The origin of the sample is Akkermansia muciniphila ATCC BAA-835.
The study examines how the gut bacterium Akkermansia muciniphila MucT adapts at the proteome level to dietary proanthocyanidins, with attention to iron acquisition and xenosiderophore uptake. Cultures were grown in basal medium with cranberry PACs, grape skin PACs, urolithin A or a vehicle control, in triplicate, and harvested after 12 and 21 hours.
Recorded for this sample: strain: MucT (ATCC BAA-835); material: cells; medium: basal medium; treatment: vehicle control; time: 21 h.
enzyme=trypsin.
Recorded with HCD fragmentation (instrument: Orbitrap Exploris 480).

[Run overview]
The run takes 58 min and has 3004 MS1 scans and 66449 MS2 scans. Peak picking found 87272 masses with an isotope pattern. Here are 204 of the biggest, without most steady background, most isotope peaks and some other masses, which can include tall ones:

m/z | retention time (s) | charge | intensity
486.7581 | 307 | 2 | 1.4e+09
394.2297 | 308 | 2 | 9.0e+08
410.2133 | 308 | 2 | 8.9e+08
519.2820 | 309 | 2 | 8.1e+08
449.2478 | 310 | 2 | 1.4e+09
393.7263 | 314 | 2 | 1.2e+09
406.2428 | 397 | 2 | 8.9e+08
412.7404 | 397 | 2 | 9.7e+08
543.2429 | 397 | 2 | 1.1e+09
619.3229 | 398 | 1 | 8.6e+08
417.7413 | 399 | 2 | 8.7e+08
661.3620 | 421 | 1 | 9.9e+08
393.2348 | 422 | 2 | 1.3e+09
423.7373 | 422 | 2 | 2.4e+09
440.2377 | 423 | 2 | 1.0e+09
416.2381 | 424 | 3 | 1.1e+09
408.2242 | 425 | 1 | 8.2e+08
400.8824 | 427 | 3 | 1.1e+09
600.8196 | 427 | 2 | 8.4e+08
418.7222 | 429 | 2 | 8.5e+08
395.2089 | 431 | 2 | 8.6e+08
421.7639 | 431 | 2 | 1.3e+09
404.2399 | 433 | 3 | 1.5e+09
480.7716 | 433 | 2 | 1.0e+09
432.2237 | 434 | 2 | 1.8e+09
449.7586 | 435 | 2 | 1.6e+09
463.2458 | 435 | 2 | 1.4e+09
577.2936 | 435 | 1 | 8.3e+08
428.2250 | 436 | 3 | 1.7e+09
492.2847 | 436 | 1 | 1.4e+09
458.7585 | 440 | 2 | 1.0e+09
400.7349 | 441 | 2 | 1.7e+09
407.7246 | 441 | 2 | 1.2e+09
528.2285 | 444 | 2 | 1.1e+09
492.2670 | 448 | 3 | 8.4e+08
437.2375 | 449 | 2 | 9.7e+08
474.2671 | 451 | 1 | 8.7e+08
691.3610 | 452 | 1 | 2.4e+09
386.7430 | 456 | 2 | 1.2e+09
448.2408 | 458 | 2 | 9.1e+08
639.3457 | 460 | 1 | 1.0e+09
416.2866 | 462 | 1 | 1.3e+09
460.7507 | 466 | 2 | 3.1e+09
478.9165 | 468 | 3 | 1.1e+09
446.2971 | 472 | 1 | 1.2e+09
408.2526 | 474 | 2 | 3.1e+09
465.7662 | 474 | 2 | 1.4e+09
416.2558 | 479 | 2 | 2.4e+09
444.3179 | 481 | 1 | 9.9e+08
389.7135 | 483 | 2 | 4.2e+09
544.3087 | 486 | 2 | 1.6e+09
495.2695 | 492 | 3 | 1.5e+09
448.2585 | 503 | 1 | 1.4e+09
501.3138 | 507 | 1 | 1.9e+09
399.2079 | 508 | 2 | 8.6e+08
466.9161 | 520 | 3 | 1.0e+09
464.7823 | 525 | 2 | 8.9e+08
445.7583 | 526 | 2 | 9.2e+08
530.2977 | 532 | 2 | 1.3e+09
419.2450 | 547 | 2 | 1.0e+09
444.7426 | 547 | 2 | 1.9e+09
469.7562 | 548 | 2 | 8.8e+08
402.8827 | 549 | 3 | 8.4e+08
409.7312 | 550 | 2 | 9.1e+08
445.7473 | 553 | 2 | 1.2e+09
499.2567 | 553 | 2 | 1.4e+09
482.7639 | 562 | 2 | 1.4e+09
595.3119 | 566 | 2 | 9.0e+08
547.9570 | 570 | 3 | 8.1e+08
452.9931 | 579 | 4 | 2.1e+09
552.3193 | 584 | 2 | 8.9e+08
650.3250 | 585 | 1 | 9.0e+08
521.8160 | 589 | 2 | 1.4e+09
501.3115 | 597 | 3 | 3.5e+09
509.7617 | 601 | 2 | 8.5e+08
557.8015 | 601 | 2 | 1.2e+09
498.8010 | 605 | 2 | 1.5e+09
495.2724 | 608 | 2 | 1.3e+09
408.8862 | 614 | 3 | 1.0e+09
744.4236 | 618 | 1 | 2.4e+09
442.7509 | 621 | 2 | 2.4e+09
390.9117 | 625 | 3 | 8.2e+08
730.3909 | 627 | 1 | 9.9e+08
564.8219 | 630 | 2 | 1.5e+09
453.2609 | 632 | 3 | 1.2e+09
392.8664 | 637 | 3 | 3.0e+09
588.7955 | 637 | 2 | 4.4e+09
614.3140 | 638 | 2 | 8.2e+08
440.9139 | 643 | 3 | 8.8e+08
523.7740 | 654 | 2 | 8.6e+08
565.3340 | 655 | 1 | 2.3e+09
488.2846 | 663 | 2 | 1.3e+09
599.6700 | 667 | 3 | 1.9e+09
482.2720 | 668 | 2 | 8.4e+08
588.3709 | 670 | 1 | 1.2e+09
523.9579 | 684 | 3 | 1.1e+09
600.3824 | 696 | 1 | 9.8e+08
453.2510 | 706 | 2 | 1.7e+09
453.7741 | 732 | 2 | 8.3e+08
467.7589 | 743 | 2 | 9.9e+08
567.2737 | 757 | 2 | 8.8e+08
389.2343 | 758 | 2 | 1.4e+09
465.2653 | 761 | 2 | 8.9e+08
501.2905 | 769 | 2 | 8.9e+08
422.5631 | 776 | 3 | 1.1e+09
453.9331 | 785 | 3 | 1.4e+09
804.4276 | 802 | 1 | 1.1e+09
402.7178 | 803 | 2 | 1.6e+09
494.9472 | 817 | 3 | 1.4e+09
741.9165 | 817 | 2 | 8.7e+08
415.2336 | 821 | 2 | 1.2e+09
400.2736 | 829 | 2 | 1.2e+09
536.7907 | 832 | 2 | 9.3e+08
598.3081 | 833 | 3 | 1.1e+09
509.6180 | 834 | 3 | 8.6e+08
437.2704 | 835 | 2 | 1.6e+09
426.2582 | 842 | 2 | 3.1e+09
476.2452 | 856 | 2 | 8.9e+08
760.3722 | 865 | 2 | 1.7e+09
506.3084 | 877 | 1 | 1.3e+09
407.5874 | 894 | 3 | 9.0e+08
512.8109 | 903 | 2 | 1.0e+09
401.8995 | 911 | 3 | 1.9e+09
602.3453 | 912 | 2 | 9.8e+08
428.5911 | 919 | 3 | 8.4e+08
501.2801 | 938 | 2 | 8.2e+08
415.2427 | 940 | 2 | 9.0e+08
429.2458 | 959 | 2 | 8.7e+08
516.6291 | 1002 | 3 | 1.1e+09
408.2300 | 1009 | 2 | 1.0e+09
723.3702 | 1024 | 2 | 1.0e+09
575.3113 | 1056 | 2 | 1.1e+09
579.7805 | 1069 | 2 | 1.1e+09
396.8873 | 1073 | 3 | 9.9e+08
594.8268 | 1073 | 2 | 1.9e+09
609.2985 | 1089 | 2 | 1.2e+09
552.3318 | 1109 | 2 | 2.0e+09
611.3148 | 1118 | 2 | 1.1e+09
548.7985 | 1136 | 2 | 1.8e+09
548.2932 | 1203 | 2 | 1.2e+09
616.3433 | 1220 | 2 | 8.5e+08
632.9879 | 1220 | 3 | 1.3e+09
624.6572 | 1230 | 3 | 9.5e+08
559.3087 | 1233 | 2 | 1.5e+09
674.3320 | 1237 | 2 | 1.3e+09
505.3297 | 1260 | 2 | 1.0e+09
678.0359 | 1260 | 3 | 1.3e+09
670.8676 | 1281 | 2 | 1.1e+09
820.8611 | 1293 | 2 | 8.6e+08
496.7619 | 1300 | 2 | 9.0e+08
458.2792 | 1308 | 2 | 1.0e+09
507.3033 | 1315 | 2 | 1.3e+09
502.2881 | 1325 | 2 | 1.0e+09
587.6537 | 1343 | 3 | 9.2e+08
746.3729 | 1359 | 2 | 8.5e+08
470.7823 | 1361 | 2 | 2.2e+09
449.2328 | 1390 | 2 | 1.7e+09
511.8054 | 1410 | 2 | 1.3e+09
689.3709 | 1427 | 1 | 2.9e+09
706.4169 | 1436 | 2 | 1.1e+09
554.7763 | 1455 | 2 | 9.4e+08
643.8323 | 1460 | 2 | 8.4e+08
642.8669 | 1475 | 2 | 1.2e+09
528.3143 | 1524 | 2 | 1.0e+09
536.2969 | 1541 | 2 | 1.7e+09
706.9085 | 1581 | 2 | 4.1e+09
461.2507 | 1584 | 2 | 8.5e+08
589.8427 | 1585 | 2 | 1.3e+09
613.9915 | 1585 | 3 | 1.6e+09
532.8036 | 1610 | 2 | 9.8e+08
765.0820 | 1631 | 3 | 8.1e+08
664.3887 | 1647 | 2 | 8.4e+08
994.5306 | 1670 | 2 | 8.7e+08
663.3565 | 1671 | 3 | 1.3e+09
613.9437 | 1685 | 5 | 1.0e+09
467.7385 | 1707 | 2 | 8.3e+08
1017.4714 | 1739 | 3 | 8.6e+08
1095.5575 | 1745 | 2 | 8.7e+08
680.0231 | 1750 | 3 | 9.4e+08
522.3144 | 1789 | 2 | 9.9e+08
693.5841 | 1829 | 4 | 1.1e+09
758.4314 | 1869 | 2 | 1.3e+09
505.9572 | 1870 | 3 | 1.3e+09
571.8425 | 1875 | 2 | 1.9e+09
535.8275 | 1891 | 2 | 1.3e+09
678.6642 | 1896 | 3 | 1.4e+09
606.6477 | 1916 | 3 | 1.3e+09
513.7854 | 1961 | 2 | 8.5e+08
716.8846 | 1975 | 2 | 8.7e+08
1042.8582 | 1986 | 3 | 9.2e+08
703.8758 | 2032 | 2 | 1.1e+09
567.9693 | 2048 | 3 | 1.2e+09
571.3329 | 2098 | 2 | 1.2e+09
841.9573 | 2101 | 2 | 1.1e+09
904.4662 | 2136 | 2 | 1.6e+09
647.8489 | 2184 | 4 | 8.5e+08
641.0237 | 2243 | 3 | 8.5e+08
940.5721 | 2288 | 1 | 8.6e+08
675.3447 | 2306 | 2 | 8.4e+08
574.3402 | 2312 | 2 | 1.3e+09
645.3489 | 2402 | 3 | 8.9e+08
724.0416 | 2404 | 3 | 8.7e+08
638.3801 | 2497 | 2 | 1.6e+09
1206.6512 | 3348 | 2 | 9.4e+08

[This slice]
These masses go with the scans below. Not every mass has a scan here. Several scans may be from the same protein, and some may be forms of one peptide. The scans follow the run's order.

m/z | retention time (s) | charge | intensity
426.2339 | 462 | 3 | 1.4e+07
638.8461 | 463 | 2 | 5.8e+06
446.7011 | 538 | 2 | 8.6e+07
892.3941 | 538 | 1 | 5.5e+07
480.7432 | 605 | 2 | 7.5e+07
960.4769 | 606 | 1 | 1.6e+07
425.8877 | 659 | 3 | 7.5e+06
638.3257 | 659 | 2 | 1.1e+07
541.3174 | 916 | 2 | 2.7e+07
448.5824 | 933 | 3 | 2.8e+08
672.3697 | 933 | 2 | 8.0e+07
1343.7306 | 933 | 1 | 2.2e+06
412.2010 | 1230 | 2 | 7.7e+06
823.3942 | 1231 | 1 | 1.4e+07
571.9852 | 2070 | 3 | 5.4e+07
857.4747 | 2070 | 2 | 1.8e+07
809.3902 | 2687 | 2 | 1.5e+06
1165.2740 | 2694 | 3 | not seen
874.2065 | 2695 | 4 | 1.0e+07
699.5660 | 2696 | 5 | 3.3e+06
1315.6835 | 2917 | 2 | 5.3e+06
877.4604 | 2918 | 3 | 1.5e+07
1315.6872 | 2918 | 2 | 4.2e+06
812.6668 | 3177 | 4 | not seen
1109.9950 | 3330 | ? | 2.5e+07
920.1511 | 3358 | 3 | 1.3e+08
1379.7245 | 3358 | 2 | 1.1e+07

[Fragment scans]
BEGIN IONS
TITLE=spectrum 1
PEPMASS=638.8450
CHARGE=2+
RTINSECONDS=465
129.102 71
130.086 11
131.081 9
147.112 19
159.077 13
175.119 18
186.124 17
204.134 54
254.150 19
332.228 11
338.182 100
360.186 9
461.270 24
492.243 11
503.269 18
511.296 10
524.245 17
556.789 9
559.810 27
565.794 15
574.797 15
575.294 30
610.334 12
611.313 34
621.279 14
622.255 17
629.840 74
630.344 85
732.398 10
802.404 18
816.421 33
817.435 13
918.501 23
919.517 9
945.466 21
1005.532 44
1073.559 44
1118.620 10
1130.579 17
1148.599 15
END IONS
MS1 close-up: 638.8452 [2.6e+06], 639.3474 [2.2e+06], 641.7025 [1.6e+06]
Fragment ions:
147.11 → y(1) +K
204.13 → y(2) +G
332.23 → y(3) +K
461.27 → y(4) +E
732.40 → y(6) +RD
918.50 → y(8) +SV
1005.53 → y(9) +S
503.27 → y(9) 2+
1118.62 → y(10) +L
559.81 → y(10) 2+
610.33 → y(11) 2+ +T
159.08 → b(2) +GT
816.42 → b(8)
945.47 → b(9) +E
1073.56 → b(10) +K
1130.58 → b(11) +G
565.79 → b(11) 2+
129.10 → y(1)-H2O
130.09 → y(1)-NH3
186.12 → y(2)-H2O
254.15 → b(3)-H2O
556.79 → b(11)-H2O 2+
131.08 → a(2)
629.84 → parent-H2O 2+
630.34 → parent-H2O 2+ isotope
Top hit: GTLSSVRDEKGK
Estimated confidence: 99%
Next best: none close
Source protein: Tryptophanase (Amuc_1995, B2UP35)

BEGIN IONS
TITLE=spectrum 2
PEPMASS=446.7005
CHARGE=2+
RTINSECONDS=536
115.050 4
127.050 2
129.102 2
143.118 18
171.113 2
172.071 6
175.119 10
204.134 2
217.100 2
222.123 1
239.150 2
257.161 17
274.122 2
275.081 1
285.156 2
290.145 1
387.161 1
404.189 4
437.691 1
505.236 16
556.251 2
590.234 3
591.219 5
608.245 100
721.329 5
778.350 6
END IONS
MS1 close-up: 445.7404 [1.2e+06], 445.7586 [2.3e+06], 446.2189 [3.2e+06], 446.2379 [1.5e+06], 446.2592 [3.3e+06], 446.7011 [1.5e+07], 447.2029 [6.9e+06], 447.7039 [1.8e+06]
Fragment ions:
175.12 → y(1) +R
290.15 → y(2) +D
404.19 → y(3) +N
505.24 → y(4) +T
608.25 → y(5) +C
721.33 → y(6) +I
778.35 → y(7) +G
115.05 → b(2) +GG
172.07 → b(3) +G
285.16 → b(4) +I
387.16 → y(3)-NH3
590.23 → y(5)-H2O
591.22 → y(5)-NH3
257.16 → a(4)
437.69 → parent-H2O 2+
143.12 → internal GI-CO
171.11 → internal GI
217.10 → internal IC
274.12 → internal GIC
Top hit: GGGICTNDR
Estimated confidence: 99%
Next best: none close
Source protein: Tryptophanase (Amuc_1995, B2UP35)

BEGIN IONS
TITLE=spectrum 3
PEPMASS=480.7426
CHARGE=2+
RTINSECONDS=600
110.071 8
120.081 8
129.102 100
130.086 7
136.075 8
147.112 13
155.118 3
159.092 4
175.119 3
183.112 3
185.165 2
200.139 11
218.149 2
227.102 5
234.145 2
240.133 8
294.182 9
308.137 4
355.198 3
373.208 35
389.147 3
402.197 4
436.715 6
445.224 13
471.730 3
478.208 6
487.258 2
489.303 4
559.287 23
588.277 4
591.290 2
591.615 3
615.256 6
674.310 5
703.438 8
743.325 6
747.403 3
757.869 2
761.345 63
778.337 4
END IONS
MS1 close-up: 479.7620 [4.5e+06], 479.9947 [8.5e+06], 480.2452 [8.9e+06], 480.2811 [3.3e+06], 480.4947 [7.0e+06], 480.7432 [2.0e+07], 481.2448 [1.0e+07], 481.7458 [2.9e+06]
Fragment ions:
147.11 → y(1) +K
373.21 → y(3) +PE
559.29 → y(4) +W
674.31 → y(5) +D
761.35 → y(6) +S
445.22 → y(7) 2+ +K
200.14 → b(2) +AK
402.20 → b(4) +SD
588.28 → b(5) +W
129.10 → y(1)-H2O
130.09 → y(1)-NH3
355.20 → y(3)-H2O
436.72 → y(7)-NH3 2+
183.11 → b(2)-NH3
227.10 → internal PE
389.15 → internal SDW
159.09 → W immonium
Top hit: AKSDWPEK
Estimated confidence: 99%
Next best: none close
Source protein: Tryptophanase (Amuc_1995, B2UP35)

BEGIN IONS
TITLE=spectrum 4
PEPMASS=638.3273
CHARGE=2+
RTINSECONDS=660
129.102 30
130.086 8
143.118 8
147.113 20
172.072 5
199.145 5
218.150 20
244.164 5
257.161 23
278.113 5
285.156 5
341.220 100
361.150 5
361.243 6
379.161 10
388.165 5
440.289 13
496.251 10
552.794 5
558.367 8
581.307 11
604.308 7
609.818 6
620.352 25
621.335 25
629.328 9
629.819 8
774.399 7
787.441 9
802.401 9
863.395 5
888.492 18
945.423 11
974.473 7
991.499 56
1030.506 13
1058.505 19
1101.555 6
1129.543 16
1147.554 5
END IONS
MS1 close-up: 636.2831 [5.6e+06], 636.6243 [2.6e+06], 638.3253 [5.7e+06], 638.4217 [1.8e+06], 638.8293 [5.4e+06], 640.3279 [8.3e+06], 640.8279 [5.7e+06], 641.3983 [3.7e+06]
Relative to scan 2, this peptide measures about 383.25 Da heavier. The peaks in common include that scan's b(3) and b(4). Shifted by that mass: scan 2's y(1) to 558.37 (y(5) here), y(3) to 787.44 (y(7) here), y(4) to 888.49 (y(8) here), y(5) to 991.50 (y(9) here).
Fragment ions:
147.11 → y(1) +K
218.15 → y(2) +A
558.37 → y(5) +RAI
787.44 → y(7) +ND
888.49 → y(8) +T
991.50 → y(9) +C
496.25 → y(9) 2+
552.79 → y(10) 2+ +I
581.31 → y(11) 2+ +G
609.82 → y(12) 2+ +G
172.07 → b(3) +GGG
285.16 → b(4) +I
388.17 → b(5) +C
945.42 → b(10)
1058.51 → b(11) +I
1129.54 → b(12) +A
129.10 → y(1)-H2O
130.09 → y(1)-NH3
974.47 → y(9)-NH3
257.16 → a(4)
1030.51 → a(11)
629.33 → parent-H2O 2+
629.82 → parent-NH3 2+
Top hit: GGGICTNDRAIAK
Estimated confidence: 99%
Next best: none close
Source protein: Tryptophanase (Amuc_1995, B2UP35)

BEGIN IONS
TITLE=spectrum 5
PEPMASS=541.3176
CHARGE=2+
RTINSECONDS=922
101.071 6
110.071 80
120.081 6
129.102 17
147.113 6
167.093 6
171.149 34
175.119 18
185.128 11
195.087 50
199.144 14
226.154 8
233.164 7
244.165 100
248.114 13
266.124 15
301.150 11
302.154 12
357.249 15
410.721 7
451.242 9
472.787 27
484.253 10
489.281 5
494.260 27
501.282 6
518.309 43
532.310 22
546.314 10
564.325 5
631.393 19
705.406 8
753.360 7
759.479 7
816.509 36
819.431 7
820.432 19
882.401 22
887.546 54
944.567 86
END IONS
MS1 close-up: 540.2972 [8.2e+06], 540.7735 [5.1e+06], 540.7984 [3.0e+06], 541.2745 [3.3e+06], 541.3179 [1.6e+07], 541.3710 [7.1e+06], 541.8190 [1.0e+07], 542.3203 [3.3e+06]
Fragment ions:
175.12 → y(1) +R
518.31 → y(4) +PFV
631.39 → y(5) +I
816.51 → y(7) +GK
887.55 → y(8) +A
944.57 → y(9) +G
472.79 → y(9) 2+
195.09 → b(2) +HG
266.12 → b(3) +A
451.24 → b(5) +GK
564.33 → b(6) +I
501.28 → y(4)-NH3
248.11 → b(3)-H2O
546.31 → b(6)-H2O
167.09 → a(2)
532.31 → parent-H2O 2+
110.07 → H immonium
120.08 → F immonium
Top hit: HGAGKIPFVR
Estimated confidence: 99%
Next best: none close
Source protein: Tryptophanase (Amuc_1995, B2UP35)

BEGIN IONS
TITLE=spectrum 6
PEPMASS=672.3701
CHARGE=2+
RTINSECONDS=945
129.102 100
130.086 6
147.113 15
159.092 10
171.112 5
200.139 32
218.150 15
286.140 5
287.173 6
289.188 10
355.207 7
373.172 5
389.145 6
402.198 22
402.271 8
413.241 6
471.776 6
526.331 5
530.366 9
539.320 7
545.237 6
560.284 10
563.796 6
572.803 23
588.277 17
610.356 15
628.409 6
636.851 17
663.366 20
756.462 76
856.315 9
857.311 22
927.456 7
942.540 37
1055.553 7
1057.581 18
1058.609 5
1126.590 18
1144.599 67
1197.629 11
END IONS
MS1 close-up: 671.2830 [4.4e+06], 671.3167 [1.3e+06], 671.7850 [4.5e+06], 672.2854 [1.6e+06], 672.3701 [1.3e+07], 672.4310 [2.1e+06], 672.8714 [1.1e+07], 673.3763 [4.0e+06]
Compared with scan 3, this peptide measures about 383.25 Da heavier. The peaks in common include that scan's b(2), b(4), b(5) and y(1). Shifted by that mass, divided by the ion's charge: that scan's y(3) to 756.46 (y(7) here), y(4) to 942.54 (y(8) here), y(6) to 1144.60 (y(10) here), y(7) 2+ to 636.85 (y(11) 2+ here).
Fragment ions:
147.11 → y(1) +K
218.15 → y(2) +A
289.19 → y(3) +A
402.27 → y(4) +L
530.37 → y(5) +K
756.46 → y(7) +PE
942.54 → y(8) +W
471.78 → y(8) 2+
1144.60 → y(10) +SD
572.80 → y(10) 2+
636.85 → y(11) 2+ +K
200.14 → b(2) +AK
287.17 → b(3) +S
402.20 → b(4) +D
588.28 → b(5) +W
1055.55 → b(9)
1126.59 → b(10) +A
563.80 → b(10) 2+
1197.63 → b(11) +A
129.10 → y(1)-H2O
130.09 → y(1)-NH3
560.28 → a(5)
663.37 → parent-H2O 2+
389.15 → internal SDW
539.32 → internal PEKLA
610.36 → internal PEKLAA
159.09 → W immonium
Top hit: AKSDWPEKLAAK
Estimated confidence: 99%
Next best: none close
Source protein: Tryptophanase (Amuc_1995, B2UP35)

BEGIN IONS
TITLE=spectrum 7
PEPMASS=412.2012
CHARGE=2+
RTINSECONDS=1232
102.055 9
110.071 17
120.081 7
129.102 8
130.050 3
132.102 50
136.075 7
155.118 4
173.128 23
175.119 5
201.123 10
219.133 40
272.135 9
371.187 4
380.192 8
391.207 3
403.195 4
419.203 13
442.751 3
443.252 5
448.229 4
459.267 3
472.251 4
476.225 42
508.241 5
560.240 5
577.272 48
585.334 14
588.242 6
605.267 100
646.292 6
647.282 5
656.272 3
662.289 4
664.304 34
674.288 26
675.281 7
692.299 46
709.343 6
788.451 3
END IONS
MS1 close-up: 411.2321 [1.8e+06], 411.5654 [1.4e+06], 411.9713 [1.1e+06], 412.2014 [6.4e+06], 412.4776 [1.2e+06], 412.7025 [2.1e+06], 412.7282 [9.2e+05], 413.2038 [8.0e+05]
Fragment ions:
132.10 → y(1) +L
219.13 → y(2) +S
272.14 → b(2) +RD
419.20 → b(3) +F
476.23 → b(4) +G
605.27 → b(5) +E
692.30 → b(6) +S
201.12 → y(2)-H2O
588.24 → b(5)-NH3
674.29 → b(6)-H2O
391.21 → a(3)
448.23 → a(4)
577.27 → a(5)
664.30 → a(6)
403.20 → parent-H2O 2+
102.06 → E immonium
120.08 → F immonium
Top hit: RDFGESL
Estimated confidence: 99%
Next best: none close
Source protein: Tryptophanase (Amuc_1995, B2UP35)

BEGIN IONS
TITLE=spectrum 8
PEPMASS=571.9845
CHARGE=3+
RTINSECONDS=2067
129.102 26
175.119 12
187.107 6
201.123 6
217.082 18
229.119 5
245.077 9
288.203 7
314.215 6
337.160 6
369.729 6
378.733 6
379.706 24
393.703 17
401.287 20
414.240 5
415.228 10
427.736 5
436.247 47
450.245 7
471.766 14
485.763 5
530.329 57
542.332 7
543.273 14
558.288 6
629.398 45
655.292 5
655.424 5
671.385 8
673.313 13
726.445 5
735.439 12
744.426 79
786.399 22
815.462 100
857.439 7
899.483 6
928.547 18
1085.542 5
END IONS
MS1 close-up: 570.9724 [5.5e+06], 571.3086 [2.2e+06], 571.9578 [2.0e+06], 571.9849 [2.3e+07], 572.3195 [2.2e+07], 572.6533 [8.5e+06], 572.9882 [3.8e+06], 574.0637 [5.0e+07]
Fragment ions:
175.12 → y(1) +R
288.20 → y(2) +L
401.29 → y(3) +L
530.33 → y(4) +E
629.40 → y(5) +V
744.43 → y(6) +D
815.46 → y(7) +A
928.55 → y(8) +L
671.39 → y(12) 2+
735.44 → y(13) 2+ +K
245.08 → b(2) +DE
558.29 → b(5) +KGK
673.31 → b(6) +D
337.16 → b(6) 2+
786.40 → b(7) +I
393.70 → b(7) 2+
899.48 → b(8) +L
450.25 → b(8) 2+
485.76 → b(9) 2+ +A
1085.54 → b(10) +D
543.27 → b(10) 2+
217.08 → a(2)
201.12 → internal DI-CO
229.12 → internal DI
Top hit: DEKGKDILADVELLR
Estimated confidence: 99%
Next best: none close
Source protein: Tryptophanase (Amuc_1995, B2UP35)

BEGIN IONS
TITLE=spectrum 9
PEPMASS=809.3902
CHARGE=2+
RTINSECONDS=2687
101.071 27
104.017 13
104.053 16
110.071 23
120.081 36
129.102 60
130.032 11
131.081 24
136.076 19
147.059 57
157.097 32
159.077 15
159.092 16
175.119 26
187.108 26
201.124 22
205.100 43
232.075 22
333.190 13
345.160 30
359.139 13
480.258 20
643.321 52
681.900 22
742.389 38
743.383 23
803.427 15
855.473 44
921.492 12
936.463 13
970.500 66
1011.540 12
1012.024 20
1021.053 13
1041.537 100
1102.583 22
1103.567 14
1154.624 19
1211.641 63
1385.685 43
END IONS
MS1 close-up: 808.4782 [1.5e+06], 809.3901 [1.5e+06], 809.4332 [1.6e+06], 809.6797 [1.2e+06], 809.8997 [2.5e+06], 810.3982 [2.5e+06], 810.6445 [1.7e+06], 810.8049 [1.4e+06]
Fragment ions:
175.12 → y(1) +R
333.19 → y(3) +SA
480.26 → y(4) +F
643.32 → y(5) +Y
742.39 → y(6) +V
855.47 → y(7) +L
970.50 → y(8) +D
1041.54 → y(9) +A
1154.62 → y(10) +L
1211.64 → y(11) +G
1385.69 → y(12) +C(pam)
205.10 → a(2)
131.08 → internal SA-CO
159.08 → internal SA
232.08 → internal C(pam)G
345.16 → internal C(pam)GL
104.05 → M immonium
120.08 → F immonium
136.08 → Y immonium
Top hit: TMC(pam)GLADLVYFSAR
Estimated confidence: 90%
Next best: none close
Source protein: Tryptophanase (Amuc_1995, B2UP35)

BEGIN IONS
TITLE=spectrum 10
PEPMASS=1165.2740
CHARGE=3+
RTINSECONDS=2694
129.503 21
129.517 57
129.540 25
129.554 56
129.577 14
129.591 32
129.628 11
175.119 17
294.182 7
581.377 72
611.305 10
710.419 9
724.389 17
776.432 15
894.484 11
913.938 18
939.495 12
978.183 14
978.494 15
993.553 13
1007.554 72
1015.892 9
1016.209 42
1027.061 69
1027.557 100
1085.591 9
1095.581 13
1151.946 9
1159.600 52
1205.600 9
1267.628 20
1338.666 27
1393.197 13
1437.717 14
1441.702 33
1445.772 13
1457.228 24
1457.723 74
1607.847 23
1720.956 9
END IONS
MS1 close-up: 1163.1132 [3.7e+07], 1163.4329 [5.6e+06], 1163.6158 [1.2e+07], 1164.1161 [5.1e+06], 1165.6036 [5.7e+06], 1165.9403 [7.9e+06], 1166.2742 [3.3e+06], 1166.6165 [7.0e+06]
Fragment ions:
175.12 → y(1) +R
581.38 → y(5)
710.42 → y(6) +E
1085.59 → y(9) +FVE
1027.06 → y(18) 2+
1441.70 → b(11)
913.94 → b(14) 2+ +NRD
1457.23 → b(24) 2+
1159.60 → parent-NH3 3+
294.18 → internal PPV
1027.56 → y(18) 2+ isotope
1457.72 → b(24) 2+ isotope
Top hit: YVADRMKWLYDNRDLIGGLEFVEEPPVLR
Estimated confidence: 60%
Next best: none close
Source protein: Tryptophanase (Amuc_1995, B2UP35), if the peptide is right

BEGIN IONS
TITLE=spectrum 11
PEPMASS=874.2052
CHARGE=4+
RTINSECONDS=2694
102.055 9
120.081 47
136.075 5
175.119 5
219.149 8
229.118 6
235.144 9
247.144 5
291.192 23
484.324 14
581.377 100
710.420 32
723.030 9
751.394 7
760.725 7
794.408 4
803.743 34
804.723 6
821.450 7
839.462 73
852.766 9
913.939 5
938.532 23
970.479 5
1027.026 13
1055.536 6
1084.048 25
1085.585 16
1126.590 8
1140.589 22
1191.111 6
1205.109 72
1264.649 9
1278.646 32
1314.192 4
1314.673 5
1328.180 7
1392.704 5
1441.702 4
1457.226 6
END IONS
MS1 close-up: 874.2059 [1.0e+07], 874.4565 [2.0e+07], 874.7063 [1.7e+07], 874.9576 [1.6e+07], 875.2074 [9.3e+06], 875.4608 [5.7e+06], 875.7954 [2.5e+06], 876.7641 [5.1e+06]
Fragment ions:
175.12 → y(1) +R
484.32 → y(4) +PVL
581.38 → y(5) +P
291.19 → y(5) 2+
710.42 → y(6) +E
839.46 → y(7) +E
938.53 → y(8) +V
1085.59 → y(9) +F
1441.70 → b(11)
913.94 → b(14) 2+ +NRD
970.48 → b(15) 2+ +L
1027.03 → b(16) 2+ +I
1055.54 → b(17) 2+ +G
1084.05 → b(18) 2+ +G
723.03 → b(18) 3+
1140.59 → b(19) 2+ +L
760.73 → b(19) 3+
1205.11 → b(20) 2+ +E
803.74 → b(20) 3+
1278.65 → b(21) 2+ +F
852.77 → b(21) 3+
1328.18 → b(22) 2+ +V
1392.70 → b(23) 2+ +E
1457.23 → b(24) 2+ +E
821.45 → y(7)-H2O
235.14 → a(2)
219.15 → internal FV-CO
229.12 → internal DL
247.14 → internal FV
102.06 → E immonium
120.08 → F immonium
136.08 → Y immonium
Top hit: YVADRMKWLYDNRDLIGGLEFVEEPPVLR
Estimated confidence: 99%
Next best: none close
Source protein: Tryptophanase (Amuc_1995, B2UP35)

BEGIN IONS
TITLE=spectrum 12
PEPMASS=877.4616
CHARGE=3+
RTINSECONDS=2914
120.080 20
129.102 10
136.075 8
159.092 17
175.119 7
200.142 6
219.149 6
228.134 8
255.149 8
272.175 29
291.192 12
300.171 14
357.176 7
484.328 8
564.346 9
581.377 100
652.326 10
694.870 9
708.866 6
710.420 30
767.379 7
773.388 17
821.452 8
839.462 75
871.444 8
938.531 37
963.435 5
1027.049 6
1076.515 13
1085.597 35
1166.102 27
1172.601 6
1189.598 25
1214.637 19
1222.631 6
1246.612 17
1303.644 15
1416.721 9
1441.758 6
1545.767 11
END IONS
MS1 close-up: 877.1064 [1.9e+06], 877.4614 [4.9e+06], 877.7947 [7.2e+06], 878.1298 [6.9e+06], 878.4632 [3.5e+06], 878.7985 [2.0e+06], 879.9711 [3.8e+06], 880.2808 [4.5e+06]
Relative to scan 11, the neutral mass is about 863.43 Da lighter. Shared peaks include scan 11's y(1), y(4), y(5), y(5) 2+, y(6), y(7), y(8) and y(9). Shifted by that mass, divided by the ion's charge: that scan's b(18) 2+ to 652.33 (b(11) 2+ here), b(19) 2+ to 708.87 (b(12) 2+ here), b(20) 2+ to 773.39 (b(13) 2+ here).
Fragment ions:
175.12 → y(1) +R
484.33 → y(4) +PVL
581.38 → y(5) +P
291.19 → y(5) 2+
710.42 → y(6) +E
839.46 → y(7) +E
938.53 → y(8) +V
1085.60 → y(9) +F
1214.64 → y(10) +E
1441.76 → y(13) +GGL
1027.05 → y(18) 2+
1166.10 → y(20) 2+ +YD
300.17 → b(2) +WL
963.44 → b(7)
1076.52 → b(8) +L
1189.60 → b(9) +I
1246.61 → b(10) +G
1303.64 → b(11) +G
652.33 → b(11) 2+
1416.72 → b(12) +L
708.87 → b(12) 2+
1545.77 → b(13) +E
773.39 → b(13) 2+
564.35 → y(5)-NH3
821.45 → y(7)-H2O
272.18 → a(2)
228.13 → internal IGG
357.18 → internal GGLE
120.08 → F immonium
136.08 → Y immonium
159.09 → W immonium
Top hit: WLYDNRDLIGGLEFVEEPPVLR
Estimated confidence: 99%
Next best: none close
Source protein: Tryptophanase (Amuc_1995, B2UP35)

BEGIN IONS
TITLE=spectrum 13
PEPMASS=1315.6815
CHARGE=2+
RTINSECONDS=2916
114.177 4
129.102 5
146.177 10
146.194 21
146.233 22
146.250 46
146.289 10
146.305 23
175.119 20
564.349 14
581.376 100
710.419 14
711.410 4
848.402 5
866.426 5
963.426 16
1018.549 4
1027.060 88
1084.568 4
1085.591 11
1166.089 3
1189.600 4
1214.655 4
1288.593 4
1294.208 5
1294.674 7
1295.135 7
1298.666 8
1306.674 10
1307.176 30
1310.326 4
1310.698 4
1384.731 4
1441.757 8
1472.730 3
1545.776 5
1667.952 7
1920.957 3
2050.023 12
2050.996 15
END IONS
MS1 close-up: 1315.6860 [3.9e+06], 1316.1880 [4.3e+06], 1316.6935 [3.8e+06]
Same neutral mass as scan 12, in a different charge state and at about the same time. The peaks in common include scan 12's y(1), y(5), y(6), y(9), y(10), y(13), y(18) 2+ and y(20) 2+.
Fragment ions:
175.12 → y(1) +R
581.38 → y(5)
710.42 → y(6) +E
1085.59 → y(9) +FVE
1214.66 → y(10) +E
1384.73 → y(12) +GL
1441.76 → y(13) +G
1667.95 → y(15) +LI
1027.06 → y(18) 2+ +NRD
1084.57 → y(19) 2+ +D
1166.09 → y(20) 2+ +Y
848.40 → b(6)
963.43 → b(7) +D
1189.60 → b(9) +LI
1545.78 → b(13)
1920.96 → b(16) +FVE
2050.02 → b(17) +E
564.35 → y(5)-NH3
1310.70 → y(11)-NH3
1018.55 → y(18)-NH3 2+
1306.67 → parent-H2O 2+
1307.18 → parent-NH3 2+
Top hit: WLYDNRDLIGGLEFVEEPPVLR
Estimated confidence: 99%
Next best: none close
Source protein: Tryptophanase (Amuc_1995, B2UP35)

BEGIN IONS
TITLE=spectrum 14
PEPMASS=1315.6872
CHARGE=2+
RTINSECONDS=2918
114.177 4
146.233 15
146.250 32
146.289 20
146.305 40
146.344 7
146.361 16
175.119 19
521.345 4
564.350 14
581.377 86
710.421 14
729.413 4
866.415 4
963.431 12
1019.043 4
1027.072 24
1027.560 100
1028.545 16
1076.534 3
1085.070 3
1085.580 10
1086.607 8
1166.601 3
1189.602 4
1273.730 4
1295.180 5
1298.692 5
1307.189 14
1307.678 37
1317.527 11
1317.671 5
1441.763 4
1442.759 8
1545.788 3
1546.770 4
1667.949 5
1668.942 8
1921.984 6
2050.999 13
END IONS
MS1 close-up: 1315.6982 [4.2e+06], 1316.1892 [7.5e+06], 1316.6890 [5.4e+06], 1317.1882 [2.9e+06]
The same neutral mass as scan 12, at another charge and at about the same time. The peaks in common include scan 12's b(9), b(13), y(1), y(5), y(6), y(9), y(13) and y(18) 2+.
Fragment ions:
175.12 → y(1) +R
581.38 → y(5)
710.42 → y(6) +E
1085.58 → y(9) +FVE
1441.76 → y(13)
1667.95 → y(15) +LI
1027.07 → y(18) 2+ +NRD
963.43 → b(7)
1076.53 → b(8) +L
1189.60 → b(9) +I
1545.79 → b(13)
564.35 → y(5)-NH3
1307.19 → parent-NH3 2+
1668.94 → y(15) isotope
Top hit: WLYDNRDLIGGLEFVEEPPVLR
Estimated confidence: 90%
Next best: none close
Source protein: Tryptophanase (Amuc_1995, B2UP35)

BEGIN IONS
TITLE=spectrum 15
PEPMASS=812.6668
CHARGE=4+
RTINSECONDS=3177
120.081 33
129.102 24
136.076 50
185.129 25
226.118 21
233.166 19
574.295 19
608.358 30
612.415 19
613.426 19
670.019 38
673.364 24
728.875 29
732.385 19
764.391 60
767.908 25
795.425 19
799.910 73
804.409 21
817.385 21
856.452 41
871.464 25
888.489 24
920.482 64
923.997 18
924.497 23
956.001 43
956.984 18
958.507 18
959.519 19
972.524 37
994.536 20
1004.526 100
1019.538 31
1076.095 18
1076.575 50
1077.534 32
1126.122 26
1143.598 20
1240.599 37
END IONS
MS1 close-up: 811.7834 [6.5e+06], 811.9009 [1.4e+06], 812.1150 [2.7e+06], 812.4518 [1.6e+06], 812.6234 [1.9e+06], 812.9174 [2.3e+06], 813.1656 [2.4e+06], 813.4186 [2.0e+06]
Fragment ions:
728.88 → y(13) 2+
764.39 → y(14) 2+ +A
799.91 → y(15) 2+ +A
856.45 → y(16) 2+ +L
920.48 → y(18) 2+ +GA
956.00 → y(19) 2+ +A
1004.53 → y(20) 2+ +P
670.02 → y(20) 3+
608.36 → b(5)
1077.53 → b(9)
1240.60 → b(10) +Y
767.91 → y(15)-CH4SO 2+
924.00 → y(19)-CH4SO 2+
972.52 → y(20)-CH4SO 2+
233.17 → a(2)
185.13 → internal AL
226.12 → internal PQ
120.08 → F immonium
136.08 → Y immonium
924.50 → y(19)-CH4SO 2+ isotope
Top hit: FLPHIPQEDYPAGALAAAFFIASGVRGM(ox)ER
Estimated confidence: 90%
Next best: none close
Source protein: Tryptophanase (Amuc_1995, B2UP35)

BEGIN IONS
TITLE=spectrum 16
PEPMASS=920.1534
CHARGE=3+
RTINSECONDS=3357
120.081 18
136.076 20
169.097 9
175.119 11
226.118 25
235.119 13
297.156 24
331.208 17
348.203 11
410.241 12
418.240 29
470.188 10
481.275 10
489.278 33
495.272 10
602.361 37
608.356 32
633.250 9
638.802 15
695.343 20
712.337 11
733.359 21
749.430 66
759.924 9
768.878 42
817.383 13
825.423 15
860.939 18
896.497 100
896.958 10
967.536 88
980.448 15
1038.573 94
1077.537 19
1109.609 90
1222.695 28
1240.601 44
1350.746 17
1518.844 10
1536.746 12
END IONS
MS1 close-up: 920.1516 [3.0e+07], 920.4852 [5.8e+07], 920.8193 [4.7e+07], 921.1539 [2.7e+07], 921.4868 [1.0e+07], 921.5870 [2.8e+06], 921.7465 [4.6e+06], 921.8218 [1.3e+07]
Relative to scan 15, this peptide measures about 489.20 Da lighter. The peaks in common include scan 15's b(5), b(9) and b(10). Moved by the same mass, divided by the ion's charge: scan 15's y(20) 2+ to 759.92 (y(16) 2+ here).
Fragment ions:
175.12 → y(1) +R
331.21 → y(3) +GV
418.24 → y(4) +S
489.28 → y(5) +A
602.36 → y(6) +I
749.43 → y(7) +F
896.50 → y(8) +F
967.54 → y(9) +A
1038.57 → y(10) +A
1109.61 → y(11) +A
1222.70 → y(12) +L
1350.75 → y(14) +GA
1518.84 → y(16) +PA
759.92 → y(16) 2+
495.27 → b(4)
608.36 → b(5) +I
1077.54 → b(9)
1240.60 → b(10) +Y
733.36 → b(13) 2+ +PAG
1536.75 → b(14) +A
768.88 → b(14) 2+
825.42 → b(15) 2+ +L
860.94 → b(16) 2+ +A
169.10 → internal PA
226.12 → internal PQ
235.12 → internal PH
297.16 → internal PAGA
348.20 → internal LPH
410.24 → internal PAGAL
470.19 → internal PQED
481.28 → internal PAGALA
633.25 → internal PQEDY
120.08 → F immonium
136.08 → Y immonium
Top hit: FLPHIPQEDYPAGALAAAFFIASGVR
Estimated confidence: 99%
Next best: none close
Source protein: Tryptophanase (Amuc_1995, B2UP35)

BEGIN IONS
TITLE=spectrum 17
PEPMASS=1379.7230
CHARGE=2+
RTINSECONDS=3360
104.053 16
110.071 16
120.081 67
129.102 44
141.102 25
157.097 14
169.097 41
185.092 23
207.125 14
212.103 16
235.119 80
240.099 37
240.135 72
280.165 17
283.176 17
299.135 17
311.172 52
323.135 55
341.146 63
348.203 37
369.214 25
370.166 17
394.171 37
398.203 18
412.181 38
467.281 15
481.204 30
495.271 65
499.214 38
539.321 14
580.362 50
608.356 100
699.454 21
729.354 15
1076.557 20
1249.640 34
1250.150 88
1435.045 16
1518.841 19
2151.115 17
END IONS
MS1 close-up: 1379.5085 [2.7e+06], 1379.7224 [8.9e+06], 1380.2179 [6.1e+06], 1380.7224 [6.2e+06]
Same neutral mass as scan 16, in a different charge state and at about the same time. Recurring here: that scan's b(4), b(5) and y(16).
Fragment ions:
1518.84 → y(16)
1249.64 → y(24) 2+
495.27 → b(4)
608.36 → b(5) +I
580.36 → a(5)
348.20 → internal LPH
110.07 → H immonium
120.08 → F immonium
1250.15 → y(24) 2+ isotope
Top hit: FLPHIPQEDYPAGALAAAFFIASGVR
Estimated confidence: 60%
Next best: none close
Source protein: Tryptophanase (Amuc_1995, B2UP35), if the peptide is right

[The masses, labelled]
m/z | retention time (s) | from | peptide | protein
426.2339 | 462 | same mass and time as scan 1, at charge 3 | GTLSSVRDEKGK | Tryptophanase (B2UP35)
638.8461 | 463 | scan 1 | GTLSSVRDEKGK | Tryptophanase (B2UP35)
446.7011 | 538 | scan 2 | GGGICTNDR | Tryptophanase (B2UP35)
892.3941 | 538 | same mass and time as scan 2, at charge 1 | GGGICTNDR | Tryptophanase (B2UP35)
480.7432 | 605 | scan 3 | AKSDWPEK | Tryptophanase (B2UP35)
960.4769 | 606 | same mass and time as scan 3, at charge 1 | AKSDWPEK | Tryptophanase (B2UP35)
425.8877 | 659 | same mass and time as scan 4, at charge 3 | GGGICTNDRAIAK | Tryptophanase (B2UP35)
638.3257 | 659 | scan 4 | GGGICTNDRAIAK | Tryptophanase (B2UP35)
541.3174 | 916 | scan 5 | HGAGKIPFVR | Tryptophanase (B2UP35)
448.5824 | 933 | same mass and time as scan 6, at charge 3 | AKSDWPEKLAAK | Tryptophanase (B2UP35)
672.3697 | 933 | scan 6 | AKSDWPEKLAAK | Tryptophanase (B2UP35)
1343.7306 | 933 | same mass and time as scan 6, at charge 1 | AKSDWPEKLAAK | Tryptophanase (B2UP35)
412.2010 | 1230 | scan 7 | RDFGESL | Tryptophanase (B2UP35)
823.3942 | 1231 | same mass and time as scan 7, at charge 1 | RDFGESL | Tryptophanase (B2UP35)
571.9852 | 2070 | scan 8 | DEKGKDILADVELLR | Tryptophanase (B2UP35)
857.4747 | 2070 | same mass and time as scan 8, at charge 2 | DEKGKDILADVELLR | Tryptophanase (B2UP35)
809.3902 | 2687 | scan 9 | TMC(pam)GLADLVYFSAR | Tryptophanase (B2UP35)
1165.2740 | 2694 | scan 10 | YVADRMKWLYDNRDLIGGLEFVEEPPVLR (uncertain) | Tryptophanase (B2UP35), if the peptide is right
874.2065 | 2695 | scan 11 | YVADRMKWLYDNRDLIGGLEFVEEPPVLR | Tryptophanase (B2UP35)
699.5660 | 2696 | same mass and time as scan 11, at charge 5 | YVADRMKWLYDNRDLIGGLEFVEEPPVLR | Tryptophanase (B2UP35)
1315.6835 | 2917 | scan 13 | WLYDNRDLIGGLEFVEEPPVLR | Tryptophanase (B2UP35)
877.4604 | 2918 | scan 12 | WLYDNRDLIGGLEFVEEPPVLR | Tryptophanase (B2UP35)
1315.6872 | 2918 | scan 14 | WLYDNRDLIGGLEFVEEPPVLR | Tryptophanase (B2UP35)
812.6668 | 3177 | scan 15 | FLPHIPQEDYPAGALAAAFFIASGVRGM(ox)ER | Tryptophanase (B2UP35)
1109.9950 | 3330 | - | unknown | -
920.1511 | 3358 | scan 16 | FLPHIPQEDYPAGALAAAFFIASGVR | Tryptophanase (B2UP35)
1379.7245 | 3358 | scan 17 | FLPHIPQEDYPAGALAAAFFIASGVR (uncertain) | Tryptophanase (B2UP35), if the peptide is right

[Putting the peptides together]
- Scans 1, 2, 3, 4, 5, 6, 7, 8, 9, 11, 12, 13, 14, 15 and 16: 13 peptides of Tryptophanase (Amuc_1995, B2UP35). These scans cover residues 184-193, 257-270, 277-289, 365-416, 431-459, 467-478 and 481-487 of its 487 residues. Scans 10 and 17 may belong here too.